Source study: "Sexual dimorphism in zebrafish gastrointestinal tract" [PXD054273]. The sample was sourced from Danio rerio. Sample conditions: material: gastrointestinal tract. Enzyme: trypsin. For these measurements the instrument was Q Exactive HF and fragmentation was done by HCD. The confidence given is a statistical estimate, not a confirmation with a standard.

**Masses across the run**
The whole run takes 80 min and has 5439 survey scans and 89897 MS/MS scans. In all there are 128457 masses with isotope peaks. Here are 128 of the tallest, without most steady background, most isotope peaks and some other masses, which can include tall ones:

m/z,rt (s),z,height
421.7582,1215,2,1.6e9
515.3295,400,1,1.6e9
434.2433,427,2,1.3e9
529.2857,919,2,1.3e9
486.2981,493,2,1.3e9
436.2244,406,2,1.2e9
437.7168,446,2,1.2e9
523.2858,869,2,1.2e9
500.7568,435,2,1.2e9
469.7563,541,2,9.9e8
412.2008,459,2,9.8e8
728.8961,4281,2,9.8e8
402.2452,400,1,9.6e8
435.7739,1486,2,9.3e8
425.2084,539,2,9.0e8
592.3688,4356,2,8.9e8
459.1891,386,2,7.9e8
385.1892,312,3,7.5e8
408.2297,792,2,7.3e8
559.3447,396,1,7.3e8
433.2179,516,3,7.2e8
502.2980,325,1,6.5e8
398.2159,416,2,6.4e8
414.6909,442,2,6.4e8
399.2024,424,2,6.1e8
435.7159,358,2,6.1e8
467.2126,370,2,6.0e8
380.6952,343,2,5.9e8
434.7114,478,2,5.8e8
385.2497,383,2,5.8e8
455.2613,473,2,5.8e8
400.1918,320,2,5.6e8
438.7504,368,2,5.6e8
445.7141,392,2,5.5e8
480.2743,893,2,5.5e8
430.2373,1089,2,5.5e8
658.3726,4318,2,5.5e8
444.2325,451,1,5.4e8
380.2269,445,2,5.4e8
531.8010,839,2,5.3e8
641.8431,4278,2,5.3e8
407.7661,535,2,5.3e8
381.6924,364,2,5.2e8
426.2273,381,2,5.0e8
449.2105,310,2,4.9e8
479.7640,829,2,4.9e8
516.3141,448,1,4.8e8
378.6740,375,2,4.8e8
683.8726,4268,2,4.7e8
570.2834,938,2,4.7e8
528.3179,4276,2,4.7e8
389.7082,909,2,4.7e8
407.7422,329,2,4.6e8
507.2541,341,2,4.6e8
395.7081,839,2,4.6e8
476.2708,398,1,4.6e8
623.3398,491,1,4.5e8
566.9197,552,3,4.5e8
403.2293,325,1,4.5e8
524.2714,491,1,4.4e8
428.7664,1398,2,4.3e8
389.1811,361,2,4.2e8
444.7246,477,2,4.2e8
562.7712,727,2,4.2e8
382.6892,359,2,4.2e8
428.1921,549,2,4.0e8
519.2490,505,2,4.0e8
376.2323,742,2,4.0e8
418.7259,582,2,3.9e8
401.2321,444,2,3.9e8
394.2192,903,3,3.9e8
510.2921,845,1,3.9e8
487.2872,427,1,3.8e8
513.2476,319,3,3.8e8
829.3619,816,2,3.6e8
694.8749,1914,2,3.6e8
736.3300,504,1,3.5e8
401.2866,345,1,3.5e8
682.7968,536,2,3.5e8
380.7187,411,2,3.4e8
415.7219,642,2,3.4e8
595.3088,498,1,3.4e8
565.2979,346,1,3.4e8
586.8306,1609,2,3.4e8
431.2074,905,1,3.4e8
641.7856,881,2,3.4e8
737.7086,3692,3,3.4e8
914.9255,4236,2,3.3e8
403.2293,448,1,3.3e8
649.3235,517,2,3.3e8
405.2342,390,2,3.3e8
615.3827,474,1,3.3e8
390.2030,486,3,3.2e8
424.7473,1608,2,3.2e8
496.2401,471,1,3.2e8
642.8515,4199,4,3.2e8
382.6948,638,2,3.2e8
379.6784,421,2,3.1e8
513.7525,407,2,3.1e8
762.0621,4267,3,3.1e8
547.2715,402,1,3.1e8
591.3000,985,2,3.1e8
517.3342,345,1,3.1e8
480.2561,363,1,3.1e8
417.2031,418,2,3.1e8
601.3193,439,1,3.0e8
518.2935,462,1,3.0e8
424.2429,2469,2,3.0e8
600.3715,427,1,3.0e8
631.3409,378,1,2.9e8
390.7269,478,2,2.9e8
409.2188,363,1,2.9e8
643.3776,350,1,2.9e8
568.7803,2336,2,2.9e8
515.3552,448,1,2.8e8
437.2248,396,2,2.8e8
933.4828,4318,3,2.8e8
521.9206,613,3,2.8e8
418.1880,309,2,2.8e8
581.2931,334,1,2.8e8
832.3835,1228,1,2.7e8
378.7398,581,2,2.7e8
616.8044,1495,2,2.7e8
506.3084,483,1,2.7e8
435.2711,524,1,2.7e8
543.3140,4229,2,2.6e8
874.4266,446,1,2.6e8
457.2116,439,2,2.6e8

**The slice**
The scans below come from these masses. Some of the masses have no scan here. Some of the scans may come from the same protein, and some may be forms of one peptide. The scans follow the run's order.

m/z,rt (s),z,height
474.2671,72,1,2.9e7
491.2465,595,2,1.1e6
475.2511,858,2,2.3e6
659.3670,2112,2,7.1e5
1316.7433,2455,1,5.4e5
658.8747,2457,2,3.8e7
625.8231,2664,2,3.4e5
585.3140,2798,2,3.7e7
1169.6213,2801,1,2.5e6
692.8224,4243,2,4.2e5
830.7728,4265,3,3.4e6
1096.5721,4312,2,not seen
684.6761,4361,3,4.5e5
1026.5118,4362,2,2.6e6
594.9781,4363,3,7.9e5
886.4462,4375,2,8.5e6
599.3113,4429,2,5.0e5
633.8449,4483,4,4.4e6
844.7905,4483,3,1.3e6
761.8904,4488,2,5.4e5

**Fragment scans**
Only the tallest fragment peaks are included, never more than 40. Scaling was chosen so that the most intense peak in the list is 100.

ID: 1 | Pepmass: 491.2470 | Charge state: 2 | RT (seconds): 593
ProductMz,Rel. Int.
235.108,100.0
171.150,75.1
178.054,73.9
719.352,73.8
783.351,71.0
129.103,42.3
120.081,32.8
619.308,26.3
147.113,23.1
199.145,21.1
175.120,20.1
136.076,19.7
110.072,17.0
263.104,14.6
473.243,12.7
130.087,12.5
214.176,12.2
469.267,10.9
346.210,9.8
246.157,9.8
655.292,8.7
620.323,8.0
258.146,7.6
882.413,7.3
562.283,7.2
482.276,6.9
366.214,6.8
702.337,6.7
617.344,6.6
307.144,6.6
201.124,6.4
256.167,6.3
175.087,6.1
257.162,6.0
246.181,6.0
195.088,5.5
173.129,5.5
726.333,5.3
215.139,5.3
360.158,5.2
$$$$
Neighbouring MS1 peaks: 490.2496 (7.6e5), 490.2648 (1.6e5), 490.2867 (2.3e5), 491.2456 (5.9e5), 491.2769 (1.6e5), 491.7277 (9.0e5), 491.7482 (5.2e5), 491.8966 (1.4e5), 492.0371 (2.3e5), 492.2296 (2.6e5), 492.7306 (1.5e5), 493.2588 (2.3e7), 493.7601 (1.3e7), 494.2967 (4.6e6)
Best hit: VVGAM[Oxidation]AM[Dioxidation]VR (confidence 90%)
Source protein: Uncharacterized protein LOC767682 (sb:cb283, Q08CQ0)
Annotation: [(175.120, "y1"), (655.292, "y5"), (726.333, "y6"), (783.351, "y7"), (882.413, "y8"), (199.145, "b2"), (256.167, "b3"), (257.162, "y2-17"), (719.352, "y7-64"), (171.150, "a2")]

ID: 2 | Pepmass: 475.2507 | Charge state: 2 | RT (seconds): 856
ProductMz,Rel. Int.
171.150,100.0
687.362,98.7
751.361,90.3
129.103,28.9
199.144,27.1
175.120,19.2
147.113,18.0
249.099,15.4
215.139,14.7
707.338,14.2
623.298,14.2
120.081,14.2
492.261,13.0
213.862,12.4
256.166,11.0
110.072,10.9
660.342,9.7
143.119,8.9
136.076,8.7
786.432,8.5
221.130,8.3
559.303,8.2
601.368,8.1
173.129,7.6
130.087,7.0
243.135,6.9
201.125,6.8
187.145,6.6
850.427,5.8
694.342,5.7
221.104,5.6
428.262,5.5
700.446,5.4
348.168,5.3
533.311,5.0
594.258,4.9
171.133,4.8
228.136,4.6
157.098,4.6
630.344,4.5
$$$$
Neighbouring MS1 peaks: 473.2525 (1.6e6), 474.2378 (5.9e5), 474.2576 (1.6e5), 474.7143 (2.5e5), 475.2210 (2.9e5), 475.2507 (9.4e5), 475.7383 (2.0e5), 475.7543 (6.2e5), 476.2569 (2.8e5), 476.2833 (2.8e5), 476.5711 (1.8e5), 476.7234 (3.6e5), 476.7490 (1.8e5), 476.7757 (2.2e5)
Compared with scan 1, the neutral mass is about 31.99 Da lighter. Recurring here: that scan's b2, b3 and y1. Moved by the same mass: that scan's y5 to 623.298, y6 to 694.342, y7 to 751.361, y8 to 850.427.
Best hit: VVGAMAM[Oxidation]VR (confidence 98%)
Source protein: Uncharacterized protein LOC767682 (sb:cb283, Q08CQ0)
Annotation: [(175.120, "y1"), (492.261, "y4"), (623.298, "y5"), (694.342, "y6"), (751.361, "y7"), (850.427, "y8"), (199.144, "b2"), (256.166, "b3"), (428.262, "y4-64"), (559.303, "y5-64"), (630.344, "y6-64"), (687.362, "y7-64"), (786.432, "y8-64"), (171.150, "a2"), (129.103, "int(VG-28)"), (157.098, "int(VG)"), (228.136, "int(VGA)")]

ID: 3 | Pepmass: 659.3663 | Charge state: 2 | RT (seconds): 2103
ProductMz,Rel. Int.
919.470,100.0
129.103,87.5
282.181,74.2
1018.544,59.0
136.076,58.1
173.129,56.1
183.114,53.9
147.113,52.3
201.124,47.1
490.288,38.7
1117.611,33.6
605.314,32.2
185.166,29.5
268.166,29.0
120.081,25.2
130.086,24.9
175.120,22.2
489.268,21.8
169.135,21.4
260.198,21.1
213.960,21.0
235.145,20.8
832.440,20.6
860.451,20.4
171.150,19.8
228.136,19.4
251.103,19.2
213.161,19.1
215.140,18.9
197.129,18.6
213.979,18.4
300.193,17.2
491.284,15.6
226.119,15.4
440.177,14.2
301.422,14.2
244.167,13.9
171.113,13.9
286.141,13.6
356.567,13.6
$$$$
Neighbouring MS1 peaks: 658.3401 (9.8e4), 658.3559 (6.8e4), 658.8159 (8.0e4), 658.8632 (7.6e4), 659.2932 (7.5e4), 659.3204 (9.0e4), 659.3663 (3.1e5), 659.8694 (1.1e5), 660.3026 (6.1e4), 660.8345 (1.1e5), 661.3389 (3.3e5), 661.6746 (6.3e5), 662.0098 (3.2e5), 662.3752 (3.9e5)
Best hit: VTVVSNLN[Deamidated]TLEK (confidence 95%)
Source protein: Uncharacterized protein LOC767682 (sb:cb283, Q08CQ0)
Annotation: [(147.113, "y1"), (490.288, "y4"), (605.314, "y5"), (832.440, "y7"), (919.470, "y8"), (1018.544, "y9"), (1117.611, "y10"), (201.124, "b2"), (300.193, "b3"), (129.103, "y1-18"), (130.086, "y1-17"), (183.114, "b2-18"), (282.181, "b3-18"), (173.129, "a2"), (197.129, "int(TL-18)"), (215.140, "int(TL)"), (228.136, "int(NL)")]

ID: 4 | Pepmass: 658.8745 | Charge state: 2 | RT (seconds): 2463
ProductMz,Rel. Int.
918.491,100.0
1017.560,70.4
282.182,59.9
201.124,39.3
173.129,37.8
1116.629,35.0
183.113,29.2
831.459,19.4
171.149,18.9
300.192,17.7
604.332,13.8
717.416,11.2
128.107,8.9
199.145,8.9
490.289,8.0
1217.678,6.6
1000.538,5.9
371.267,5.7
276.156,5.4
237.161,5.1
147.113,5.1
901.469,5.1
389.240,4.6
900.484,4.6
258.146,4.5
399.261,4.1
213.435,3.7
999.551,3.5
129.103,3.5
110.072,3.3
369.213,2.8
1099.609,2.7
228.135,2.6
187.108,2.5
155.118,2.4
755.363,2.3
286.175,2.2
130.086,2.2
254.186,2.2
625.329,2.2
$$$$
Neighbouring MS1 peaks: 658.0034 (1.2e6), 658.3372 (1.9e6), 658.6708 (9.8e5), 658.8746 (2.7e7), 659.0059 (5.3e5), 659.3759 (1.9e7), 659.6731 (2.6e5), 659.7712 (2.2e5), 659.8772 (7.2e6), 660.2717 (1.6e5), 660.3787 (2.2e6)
Compared with scan 3, the neutral mass is about 0.98 Da lighter. Shared peaks include that scan's b2, b3, y1 and y4. Moved by the same mass: that scan's y5 to 604.332, y7 to 831.459, y8 to 918.491, y9 to 1017.560, y10 to 1116.629.
Best hit: VTVVSNLNTLEK (confidence 99%)
Source protein: Uncharacterized protein LOC767682 (sb:cb283, Q08CQ0)
Annotation: [(147.113, "y1"), (276.156, "y2"), (389.240, "y3"), (490.289, "y4"), (604.332, "y5"), (717.416, "y6"), (831.459, "y7"), (918.491, "y8"), (1017.560, "y9"), (1116.629, "y10"), (1217.678, "y11"), (201.124, "b2"), (300.192, "b3"), (399.261, "b4"), (129.103, "y1-18"), (130.086, "y1-17"), (258.146, "y2-18"), (900.484, "y8-18"), (901.469, "y8-17"), (999.551, "y9-18"), (1000.538, "y9-17"), (1099.609, "y10-17"), (183.113, "b2-18"), (282.182, "b3-18"), (173.129, "a2"), (371.267, "a4"), (171.149, "int(VV-28)"), (187.108, "int(VS)"), (199.145, "int(VV)"), (228.135, "int(NL)"), (286.175, "int(VVS)")]

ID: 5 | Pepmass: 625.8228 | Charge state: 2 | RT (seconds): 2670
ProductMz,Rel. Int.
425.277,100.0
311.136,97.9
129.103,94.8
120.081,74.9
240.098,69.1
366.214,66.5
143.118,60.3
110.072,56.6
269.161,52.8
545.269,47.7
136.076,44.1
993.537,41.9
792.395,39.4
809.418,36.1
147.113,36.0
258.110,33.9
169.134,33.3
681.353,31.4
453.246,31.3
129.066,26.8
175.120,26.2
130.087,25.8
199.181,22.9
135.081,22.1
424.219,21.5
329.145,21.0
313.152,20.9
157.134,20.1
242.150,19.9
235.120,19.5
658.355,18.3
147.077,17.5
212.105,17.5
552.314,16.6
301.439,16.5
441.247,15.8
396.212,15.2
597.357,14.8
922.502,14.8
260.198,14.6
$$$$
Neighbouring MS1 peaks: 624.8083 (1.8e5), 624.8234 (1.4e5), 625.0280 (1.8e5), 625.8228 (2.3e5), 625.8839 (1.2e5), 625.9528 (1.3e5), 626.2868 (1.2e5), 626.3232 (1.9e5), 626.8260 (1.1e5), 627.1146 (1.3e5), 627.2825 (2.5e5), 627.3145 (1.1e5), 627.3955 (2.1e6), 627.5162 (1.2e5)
Best hit: EQALQEVSPHL (confidence 99%)
Source protein: Uncharacterized protein LOC767682 (sb:cb283, Q08CQ0)
Annotation: [(269.161, "y2"), (366.214, "y3"), (453.246, "y4"), (552.314, "y5"), (681.353, "y6"), (809.418, "y7"), (922.502, "y8"), (993.537, "y9"), (258.110, "b2"), (329.145, "b3"), (792.395, "y7-17"), (240.098, "b2-18"), (311.136, "b3-18"), (424.219, "b4-18"), (235.120, "int(PH)"), (242.150, "int(LQ)"), (441.247, "int(QALQ)"), (110.072, "H immonium")]

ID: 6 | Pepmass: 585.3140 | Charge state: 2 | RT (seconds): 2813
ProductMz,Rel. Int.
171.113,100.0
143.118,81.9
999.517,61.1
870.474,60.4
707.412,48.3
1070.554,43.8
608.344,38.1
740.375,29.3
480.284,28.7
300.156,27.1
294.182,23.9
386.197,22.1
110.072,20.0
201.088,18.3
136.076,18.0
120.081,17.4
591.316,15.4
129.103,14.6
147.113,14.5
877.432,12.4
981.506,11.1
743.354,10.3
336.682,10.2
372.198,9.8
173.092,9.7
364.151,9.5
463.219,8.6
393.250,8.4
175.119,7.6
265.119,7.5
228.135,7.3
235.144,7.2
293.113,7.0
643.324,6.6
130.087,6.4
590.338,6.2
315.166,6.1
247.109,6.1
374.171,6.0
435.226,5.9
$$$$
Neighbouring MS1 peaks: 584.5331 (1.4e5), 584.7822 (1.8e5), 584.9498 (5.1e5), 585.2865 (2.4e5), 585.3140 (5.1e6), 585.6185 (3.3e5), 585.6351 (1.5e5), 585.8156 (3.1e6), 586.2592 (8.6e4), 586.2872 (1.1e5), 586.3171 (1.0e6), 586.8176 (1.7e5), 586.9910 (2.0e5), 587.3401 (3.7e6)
Best hit: VAEYVQSVFK (confidence 99%)
Source protein: Uncharacterized protein LOC767682 (sb:cb283, Q08CQ0)
Annotation: [(147.113, "y1"), (294.182, "y2"), (393.250, "y3"), (480.284, "y4"), (608.344, "y5"), (707.412, "y6"), (870.474, "y7"), (999.517, "y8"), (1070.554, "y9"), (171.113, "b2"), (300.156, "b3"), (463.219, "b4"), (129.103, "y1-18"), (130.087, "y1-17"), (591.316, "y5-17"), (981.506, "y8-18"), (143.118, "a2"), (435.226, "a4"), (173.092, "int(AE-28)"), (201.088, "int(AE)"), (228.135, "int(VQ)"), (265.119, "int(EY-28)"), (293.113, "int(EY)"), (315.166, "int(VQS)"), (364.151, "int(AEY)"), (120.081, "F immonium"), (136.076, "Y immonium")]

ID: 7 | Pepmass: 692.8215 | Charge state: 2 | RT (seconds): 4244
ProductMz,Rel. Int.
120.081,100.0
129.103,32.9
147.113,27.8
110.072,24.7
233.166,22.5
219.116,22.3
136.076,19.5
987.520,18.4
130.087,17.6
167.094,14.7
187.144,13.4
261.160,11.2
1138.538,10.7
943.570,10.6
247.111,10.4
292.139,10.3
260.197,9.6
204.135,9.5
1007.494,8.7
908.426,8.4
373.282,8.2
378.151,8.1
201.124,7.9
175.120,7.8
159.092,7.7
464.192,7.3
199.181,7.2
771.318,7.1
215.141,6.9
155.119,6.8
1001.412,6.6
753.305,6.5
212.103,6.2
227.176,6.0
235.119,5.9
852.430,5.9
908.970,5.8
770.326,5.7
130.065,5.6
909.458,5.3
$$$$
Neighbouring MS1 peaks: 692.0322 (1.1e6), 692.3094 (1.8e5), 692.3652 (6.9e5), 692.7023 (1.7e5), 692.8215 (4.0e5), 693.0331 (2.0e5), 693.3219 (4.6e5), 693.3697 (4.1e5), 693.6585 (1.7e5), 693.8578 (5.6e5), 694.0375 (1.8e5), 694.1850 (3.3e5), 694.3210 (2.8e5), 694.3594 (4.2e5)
Best hit: M[Oxidation]VMVDLLC[Carbamidomethyl]EMK (confidence 90%)
Source protein: Uncharacterized protein LOC767682 (sb:cb283, Q08CQ0)
Annotation: [(147.113, "y1"), (908.426, "y7"), (1007.494, "y8"), (1138.538, "y9"), (247.111, "b2"), (378.151, "b3"), (129.103, "y1-18"), (130.087, "y1-17"), (219.116, "a2")]

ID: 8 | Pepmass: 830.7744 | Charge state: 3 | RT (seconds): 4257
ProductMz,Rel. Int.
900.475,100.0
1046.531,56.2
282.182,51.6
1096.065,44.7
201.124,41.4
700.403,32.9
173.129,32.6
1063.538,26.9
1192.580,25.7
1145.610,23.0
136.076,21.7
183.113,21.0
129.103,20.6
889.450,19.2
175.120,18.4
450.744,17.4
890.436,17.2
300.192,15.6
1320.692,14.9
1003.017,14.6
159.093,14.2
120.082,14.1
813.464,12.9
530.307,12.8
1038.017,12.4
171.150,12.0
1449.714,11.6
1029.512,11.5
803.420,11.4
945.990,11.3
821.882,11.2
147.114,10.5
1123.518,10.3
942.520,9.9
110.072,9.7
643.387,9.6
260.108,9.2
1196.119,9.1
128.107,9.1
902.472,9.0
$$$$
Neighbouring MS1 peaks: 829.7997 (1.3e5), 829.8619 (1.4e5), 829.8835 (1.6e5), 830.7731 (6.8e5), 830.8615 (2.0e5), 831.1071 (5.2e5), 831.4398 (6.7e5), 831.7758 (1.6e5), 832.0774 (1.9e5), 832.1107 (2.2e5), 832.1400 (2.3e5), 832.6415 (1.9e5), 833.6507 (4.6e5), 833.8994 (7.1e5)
Relative to scan 4, this peptide measures about 1173.57 Da heavier. The peaks in common include scan 4's b2 and b3. Shifted by that mass: scan 4's y2 to 1449.714 (y12 here).
Best hit: VTVVSNLNTLEKEYPC[Carbamidomethyl]LAAVNR (confidence 99%)
Source protein: Uncharacterized protein LOC767682 (sb:cb283, Q08CQ0)
Annotation: [(175.120, "y1"), (530.307, "y5"), (643.387, "y6"), (803.420, "y7"), (900.475, "y8"), (450.744, "y8^2"), (1063.538, "y9"), (1192.580, "y10"), (1449.714, "y12"), (889.450, "y15^2"), (945.990, "y16^2"), (1003.017, "y17^2"), (1046.531, "y18^2"), (1096.065, "y19^2"), (1145.610, "y20^2"), (1196.119, "y21^2"), (201.124, "b2"), (300.192, "b3"), (1038.017, "y18-17^2"), (183.113, "b2-18"), (282.182, "b3-18"), (173.129, "a2"), (136.076, "Y immonium")]

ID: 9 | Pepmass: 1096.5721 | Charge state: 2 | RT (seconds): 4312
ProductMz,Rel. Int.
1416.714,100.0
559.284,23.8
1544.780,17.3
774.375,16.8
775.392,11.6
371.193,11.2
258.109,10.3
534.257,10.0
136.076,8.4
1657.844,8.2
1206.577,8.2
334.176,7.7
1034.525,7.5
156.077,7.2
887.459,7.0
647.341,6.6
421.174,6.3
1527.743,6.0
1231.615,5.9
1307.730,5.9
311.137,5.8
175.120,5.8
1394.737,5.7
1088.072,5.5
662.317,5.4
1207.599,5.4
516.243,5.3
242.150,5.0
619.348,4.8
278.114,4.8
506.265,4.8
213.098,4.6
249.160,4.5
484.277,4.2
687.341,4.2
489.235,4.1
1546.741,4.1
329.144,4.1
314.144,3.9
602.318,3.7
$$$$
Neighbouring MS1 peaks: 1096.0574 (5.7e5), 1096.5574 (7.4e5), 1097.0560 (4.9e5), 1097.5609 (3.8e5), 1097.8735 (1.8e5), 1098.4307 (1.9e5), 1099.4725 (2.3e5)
Compared with scan 5, the neutral mass is about 941.50 Da heavier. Shared peaks include scan 5's b2 and b3. Moved by the same mass: scan 5's y3 to 1307.730 (y12 here), y4 to 1394.737 (y13 here).
Best hit: EQALQEVSPHLFTIATLTGH (confidence 85%) / other (confidence 15%)
Source protein: Uncharacterized protein LOC767682 (sb:cb283, Q08CQ0)
Annotation: [(156.077, "y1"), (213.098, "y2"), (314.144, "y3"), (1307.730, "y12"), (1394.737, "y13"), (258.109, "b2"), (329.144, "b3"), (311.137, "b3-18"), (1088.072, "precursor-17^2")]

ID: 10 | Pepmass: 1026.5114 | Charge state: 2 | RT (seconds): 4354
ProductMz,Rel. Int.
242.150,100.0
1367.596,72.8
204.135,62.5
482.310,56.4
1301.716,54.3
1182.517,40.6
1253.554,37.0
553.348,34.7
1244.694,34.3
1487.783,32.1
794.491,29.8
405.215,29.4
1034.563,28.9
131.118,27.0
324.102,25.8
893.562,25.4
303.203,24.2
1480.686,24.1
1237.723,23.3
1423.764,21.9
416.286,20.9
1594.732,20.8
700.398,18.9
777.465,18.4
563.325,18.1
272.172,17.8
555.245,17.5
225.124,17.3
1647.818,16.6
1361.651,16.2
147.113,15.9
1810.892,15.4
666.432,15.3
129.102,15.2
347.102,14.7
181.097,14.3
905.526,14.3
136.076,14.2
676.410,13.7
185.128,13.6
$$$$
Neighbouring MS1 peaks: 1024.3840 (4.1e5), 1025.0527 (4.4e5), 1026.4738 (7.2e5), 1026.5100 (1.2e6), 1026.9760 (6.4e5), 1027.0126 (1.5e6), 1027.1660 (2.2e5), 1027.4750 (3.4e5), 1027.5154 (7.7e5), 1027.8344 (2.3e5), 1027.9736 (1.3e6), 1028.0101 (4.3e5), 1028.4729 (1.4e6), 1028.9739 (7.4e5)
Best hit: LQYC[Carbamidomethyl]GEGPIEQTLM[Oxidation]LVGK (confidence 99%)
Source protein: Uncharacterized protein LOC767682 (sb:cb283, Q08CQ0)
Annotation: [(147.113, "y1"), (204.135, "y2"), (303.203, "y3"), (416.286, "y4"), (563.325, "y5"), (676.410, "y6"), (777.465, "y7"), (905.526, "y8"), (1034.563, "y9"), (1244.694, "y11"), (1301.716, "y12"), (1487.783, "y14"), (1647.818, "y15"), (1810.892, "y16"), (242.150, "b2"), (405.215, "b3"), (129.102, "y1-18"), (1237.723, "y12-64"), (225.124, "b2-17"), (324.102, "int(YC[Carbamidomethyl])"), (347.102, "int(C[Carbamidomethyl]GE)"), (136.076, "Y immonium")]

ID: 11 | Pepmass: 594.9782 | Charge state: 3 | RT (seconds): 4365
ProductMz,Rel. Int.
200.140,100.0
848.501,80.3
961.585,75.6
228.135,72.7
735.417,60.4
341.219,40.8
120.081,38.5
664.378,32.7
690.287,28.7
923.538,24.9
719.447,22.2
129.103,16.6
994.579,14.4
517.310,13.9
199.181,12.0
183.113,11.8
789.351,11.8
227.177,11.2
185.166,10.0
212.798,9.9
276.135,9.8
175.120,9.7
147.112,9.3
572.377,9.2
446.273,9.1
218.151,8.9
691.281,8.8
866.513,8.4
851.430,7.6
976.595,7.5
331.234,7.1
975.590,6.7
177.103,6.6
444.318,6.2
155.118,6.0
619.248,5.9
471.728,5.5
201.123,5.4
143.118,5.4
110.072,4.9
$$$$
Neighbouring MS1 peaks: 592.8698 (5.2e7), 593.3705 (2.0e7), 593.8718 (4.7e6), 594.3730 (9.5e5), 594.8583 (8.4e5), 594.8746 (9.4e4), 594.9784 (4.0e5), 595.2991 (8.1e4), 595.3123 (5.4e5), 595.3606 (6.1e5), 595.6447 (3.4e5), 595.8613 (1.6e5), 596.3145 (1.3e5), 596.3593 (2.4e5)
Best hit: DKC[Carbamidomethyl]GSAAVAGFFQILAK (confidence 99%)
Source protein: Uncharacterized protein LOC767682 (sb:cb283, Q08CQ0)
Annotation: [(147.112, "y1"), (218.151, "y2"), (331.234, "y3"), (444.318, "y4"), (572.377, "y5"), (719.447, "y6"), (866.513, "y7"), (923.538, "y8"), (994.579, "y9"), (619.248, "b6"), (690.287, "b7"), (789.351, "b8"), (129.103, "y1-18"), (200.140, "y2-18"), (201.123, "y2-17"), (276.135, "int(AGF)"), (120.081, "F immonium")]
Looks chimeric with: NIILAFAGTLR, charge 2, m/z 594.86; its peaks: y1 175.120, b2 228.135, b3 341.219, y4 446.273, y5 517.310, y6 664.378, y7 735.417, y8 848.501, y9 961.585

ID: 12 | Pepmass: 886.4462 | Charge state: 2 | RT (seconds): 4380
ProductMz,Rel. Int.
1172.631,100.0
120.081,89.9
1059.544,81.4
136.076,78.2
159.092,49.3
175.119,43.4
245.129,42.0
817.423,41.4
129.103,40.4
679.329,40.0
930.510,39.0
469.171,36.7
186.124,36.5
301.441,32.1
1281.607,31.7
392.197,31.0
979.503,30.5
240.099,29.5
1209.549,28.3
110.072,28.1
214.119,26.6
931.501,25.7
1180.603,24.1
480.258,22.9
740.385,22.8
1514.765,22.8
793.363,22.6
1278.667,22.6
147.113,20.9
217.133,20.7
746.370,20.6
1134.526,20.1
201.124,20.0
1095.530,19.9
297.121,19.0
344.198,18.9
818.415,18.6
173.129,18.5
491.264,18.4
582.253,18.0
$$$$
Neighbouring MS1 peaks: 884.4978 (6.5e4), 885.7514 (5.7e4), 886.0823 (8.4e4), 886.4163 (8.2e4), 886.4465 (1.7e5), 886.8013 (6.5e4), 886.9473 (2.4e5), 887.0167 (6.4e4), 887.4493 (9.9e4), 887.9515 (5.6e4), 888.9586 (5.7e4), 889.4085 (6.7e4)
Best hit: EQGDGIIELANALESGR (confidence 90%)
Source protein: Uncharacterized protein LOC767682 (sb:cb283, Q08CQ0)
Annotation: [(175.119, "y1"), (746.370, "y7"), (817.423, "y8"), (930.510, "y9"), (1059.544, "y10"), (1172.631, "y11"), (1514.765, "y15"), (240.099, "b2-18"), (297.121, "b3-18"), (469.171, "b5-18"), (582.253, "b6-18")]

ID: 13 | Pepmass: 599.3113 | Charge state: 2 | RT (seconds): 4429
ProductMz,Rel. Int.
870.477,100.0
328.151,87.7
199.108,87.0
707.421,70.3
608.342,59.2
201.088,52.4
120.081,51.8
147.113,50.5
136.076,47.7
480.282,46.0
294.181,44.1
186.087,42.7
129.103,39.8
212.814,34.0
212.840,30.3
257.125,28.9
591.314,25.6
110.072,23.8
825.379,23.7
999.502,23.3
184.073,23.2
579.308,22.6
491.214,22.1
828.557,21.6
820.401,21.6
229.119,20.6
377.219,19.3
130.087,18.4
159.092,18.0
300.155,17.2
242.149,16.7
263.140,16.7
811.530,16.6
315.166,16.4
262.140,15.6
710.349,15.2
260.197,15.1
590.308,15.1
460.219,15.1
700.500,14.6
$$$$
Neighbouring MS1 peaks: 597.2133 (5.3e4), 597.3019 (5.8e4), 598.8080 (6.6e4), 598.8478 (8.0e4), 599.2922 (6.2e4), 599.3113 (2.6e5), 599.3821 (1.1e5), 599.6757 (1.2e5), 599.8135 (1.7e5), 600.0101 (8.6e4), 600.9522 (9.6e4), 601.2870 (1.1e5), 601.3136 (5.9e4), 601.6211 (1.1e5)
Against scan 6, the neutral mass is about 27.99 Da heavier. Shared peaks include scan 6's y1, y2, y4, y5 and y7. Shifted by that mass: scan 6's b2 to 199.108, b3 to 328.151, b4 to 491.214.
Best hit: [Formyl]-VAEYVQSVFK (confidence 90%)
Source protein: Uncharacterized protein LOC767682 (sb:cb283, Q08CQ0)
Annotation: [(147.113, "y1"), (294.181, "y2"), (480.282, "y4"), (608.342, "y5"), (870.477, "y7"), (199.108, "b2"), (328.151, "b3"), (491.214, "b4"), (129.103, "y1-18"), (130.087, "y1-17"), (591.314, "y5-17"), (300.155, "a3"), (590.308, "precursor-18^2"), (201.088, "int(AE)"), (263.140, "int(YV)"), (315.166, "int(VQS)"), (120.081, "F immonium"), (136.076, "Y immonium")]

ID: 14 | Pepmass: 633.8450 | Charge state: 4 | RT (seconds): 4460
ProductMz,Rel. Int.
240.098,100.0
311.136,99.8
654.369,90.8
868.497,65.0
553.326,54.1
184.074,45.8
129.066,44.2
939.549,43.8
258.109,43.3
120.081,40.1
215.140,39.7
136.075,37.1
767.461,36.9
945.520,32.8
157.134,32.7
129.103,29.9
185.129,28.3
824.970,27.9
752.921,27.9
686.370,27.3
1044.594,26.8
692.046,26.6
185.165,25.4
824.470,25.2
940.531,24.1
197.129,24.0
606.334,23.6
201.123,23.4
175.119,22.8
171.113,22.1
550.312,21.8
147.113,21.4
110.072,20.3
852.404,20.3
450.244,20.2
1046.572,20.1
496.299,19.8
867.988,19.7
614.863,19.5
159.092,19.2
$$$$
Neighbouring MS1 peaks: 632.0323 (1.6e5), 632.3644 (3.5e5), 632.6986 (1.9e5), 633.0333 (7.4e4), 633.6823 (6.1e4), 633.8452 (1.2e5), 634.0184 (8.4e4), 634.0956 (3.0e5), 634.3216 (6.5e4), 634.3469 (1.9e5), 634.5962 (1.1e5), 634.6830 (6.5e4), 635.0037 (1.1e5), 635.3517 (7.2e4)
Compared with scan 9, the neutral mass is about 340.22 Da heavier. The peaks in common include that scan's b2. Shifted by that mass: scan 9's y1 to 496.299 (y4 here), y2 to 553.326 (y5 here), y3 to 654.369 (y6 here).
Best hit: EQALQEVSPHLFTIATLTGHAIR (confidence 90%)
Source protein: Uncharacterized protein LOC767682 (sb:cb283, Q08CQ0)
Annotation: [(175.119, "y1"), (496.299, "y4"), (553.326, "y5"), (654.369, "y6"), (767.461, "y7"), (868.497, "y8"), (939.549, "y9"), (824.470, "y15^2"), (867.988, "y16^2"), (258.109, "b2"), (240.098, "b2-18"), (311.136, "b3-18"), (157.134, "int(AL-28)"), (185.129, "int(AL)"), (197.129, "int(TI-18)"), (215.140, "int(TI)"), (110.072, "H immonium"), (120.081, "F immonium"), (824.970, "y15^2 13C")]

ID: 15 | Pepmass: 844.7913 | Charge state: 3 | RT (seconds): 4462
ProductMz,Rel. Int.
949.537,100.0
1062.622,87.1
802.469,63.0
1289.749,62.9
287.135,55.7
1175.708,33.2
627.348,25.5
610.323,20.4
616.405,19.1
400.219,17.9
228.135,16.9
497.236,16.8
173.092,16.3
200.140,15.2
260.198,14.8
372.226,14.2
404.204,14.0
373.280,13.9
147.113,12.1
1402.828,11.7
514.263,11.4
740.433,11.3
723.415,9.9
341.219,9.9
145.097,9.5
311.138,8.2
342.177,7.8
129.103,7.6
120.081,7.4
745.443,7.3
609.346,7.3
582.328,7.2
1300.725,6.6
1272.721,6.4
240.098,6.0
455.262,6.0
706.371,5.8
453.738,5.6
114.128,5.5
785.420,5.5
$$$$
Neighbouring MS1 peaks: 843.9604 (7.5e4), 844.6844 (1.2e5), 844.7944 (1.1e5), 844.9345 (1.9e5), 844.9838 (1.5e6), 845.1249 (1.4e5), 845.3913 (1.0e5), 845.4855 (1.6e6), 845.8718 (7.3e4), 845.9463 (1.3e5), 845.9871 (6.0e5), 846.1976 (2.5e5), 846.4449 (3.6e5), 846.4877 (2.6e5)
Best hit: EQALQEVSPHLFTIATLTGHAIR (confidence 60%) / other (confidence 40%)
Source protein: Uncharacterized protein LOC767682 (sb:cb283, Q08CQ0), if the peptide is right
Annotation: [(1300.725, "y12"), (240.098, "b2-18"), (311.138, "b3-18"), (120.081, "F immonium")]
Looks chimeric with: TANINLLFGEGSVILK, charge 2, m/z 844.98; its peaks: y1 147.113, b2 173.092, y2 260.198, b3 287.135, y3 373.280, b4 400.219, b5 514.263, y6 616.405, b6 627.348, b7 740.433, y7 745.443, y8 802.469, y9 949.537, y10 1062.622, y11 1175.708, y12 1289.749, y13 1402.828

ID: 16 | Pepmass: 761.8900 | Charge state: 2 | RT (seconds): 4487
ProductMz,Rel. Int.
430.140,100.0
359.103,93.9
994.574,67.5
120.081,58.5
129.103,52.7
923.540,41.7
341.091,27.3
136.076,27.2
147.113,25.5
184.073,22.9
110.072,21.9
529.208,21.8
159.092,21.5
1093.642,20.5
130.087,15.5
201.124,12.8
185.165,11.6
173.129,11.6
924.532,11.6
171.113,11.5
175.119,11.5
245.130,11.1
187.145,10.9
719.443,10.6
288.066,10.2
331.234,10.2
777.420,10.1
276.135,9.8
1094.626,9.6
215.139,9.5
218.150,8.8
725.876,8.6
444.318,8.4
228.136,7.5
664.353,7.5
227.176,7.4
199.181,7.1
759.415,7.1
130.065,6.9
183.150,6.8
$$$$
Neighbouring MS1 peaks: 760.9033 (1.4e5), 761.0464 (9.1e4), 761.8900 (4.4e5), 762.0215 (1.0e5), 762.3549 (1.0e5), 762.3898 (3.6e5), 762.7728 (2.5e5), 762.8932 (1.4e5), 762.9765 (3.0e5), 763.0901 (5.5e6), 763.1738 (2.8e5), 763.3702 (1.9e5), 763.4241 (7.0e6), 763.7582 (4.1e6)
Relative to scan 11, this peptide measures about 260.15 Da lighter. Shared peaks include scan 11's y1, y2, y3, y4, y6, y8 and y9. Shifted by that mass: scan 11's b6 to 359.103 (b4 here), b7 to 430.140 (b5 here), b8 to 529.208 (b6 here).
Best hit: C[Pyro-carbamidomethyl]GSAAVAGFFQILAK (confidence 70%) / other (confidence 30%)
Source protein: Uncharacterized protein LOC767682 (sb:cb283, Q08CQ0), if the peptide is right
Annotation: [(147.113, "y1"), (218.150, "y2"), (331.234, "y3"), (444.318, "y4"), (719.443, "y6"), (923.540, "y8"), (994.574, "y9"), (1093.642, "y10"), (288.066, "b3"), (359.103, "b4"), (430.140, "b5"), (529.208, "b6"), (129.103, "y1-18"), (130.087, "y1-17"), (201.124, "y2-17"), (341.091, "b4-18"), (171.113, "int(AV)"), (199.181, "int(IL-28)"), (227.176, "int(IL)"), (228.136, "int(VAG)"), (276.135, "int(FQ)"), (120.081, "F immonium")]

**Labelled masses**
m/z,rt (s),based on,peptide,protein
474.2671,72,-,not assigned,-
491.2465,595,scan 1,VVGAM[Oxidation]AM[Dioxidation]VR,sb:cb283
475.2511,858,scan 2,VVGAMAM[Oxidation]VR,sb:cb283
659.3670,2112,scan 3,VTVVSNLN[Deamidated]TLEK,sb:cb283
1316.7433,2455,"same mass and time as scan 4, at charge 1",VTVVSNLNTLEK,sb:cb283
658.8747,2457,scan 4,VTVVSNLNTLEK,sb:cb283
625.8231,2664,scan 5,EQALQEVSPHL,sb:cb283
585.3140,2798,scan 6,VAEYVQSVFK,sb:cb283
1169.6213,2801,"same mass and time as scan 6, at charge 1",VAEYVQSVFK,sb:cb283
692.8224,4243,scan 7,M[Oxidation]VMVDLLC[Carbamidomethyl]EMK,sb:cb283
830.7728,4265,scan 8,VTVVSNLNTLEKEYPC[Carbamidomethyl]LAAVNR,sb:cb283
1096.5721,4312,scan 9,EQALQEVSPHLFTIATLTGH,sb:cb283
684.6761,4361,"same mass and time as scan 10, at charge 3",LQYC[Carbamidomethyl]GEGPIEQTLM[Oxidation]LVGK,sb:cb283
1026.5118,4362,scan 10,LQYC[Carbamidomethyl]GEGPIEQTLM[Oxidation]LVGK,sb:cb283
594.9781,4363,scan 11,DKC[Carbamidomethyl]GSAAVAGFFQILAK,sb:cb283
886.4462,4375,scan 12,EQGDGIIELANALESGR,sb:cb283
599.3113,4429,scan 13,[Formyl]-VAEYVQSVFK,sb:cb283
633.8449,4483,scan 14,EQALQEVSPHLFTIATLTGHAIR,sb:cb283
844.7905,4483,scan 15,EQALQEVSPHLFTIATLTGHAIR (uncertain),"sb:cb283, if the peptide is right"
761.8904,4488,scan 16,C[Pyro-carbamidomethyl]GSAAVAGFFQILAK (uncertain),"sb:cb283, if the peptide is right"

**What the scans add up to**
- Scans 1, 2, 3, 4, 5, 6, 7, 8, 9, 10, 11, 12, 13 and 14: 11 peptides of Uncharacterized protein LOC767682 (sb:cb283, Q08CQ0). These scans cover residues 159-175, 194-203, 209-230, 245-262, 285-301, 309-317 and 350-383 of its 512 residues. Scans 15 and 16 may belong here too.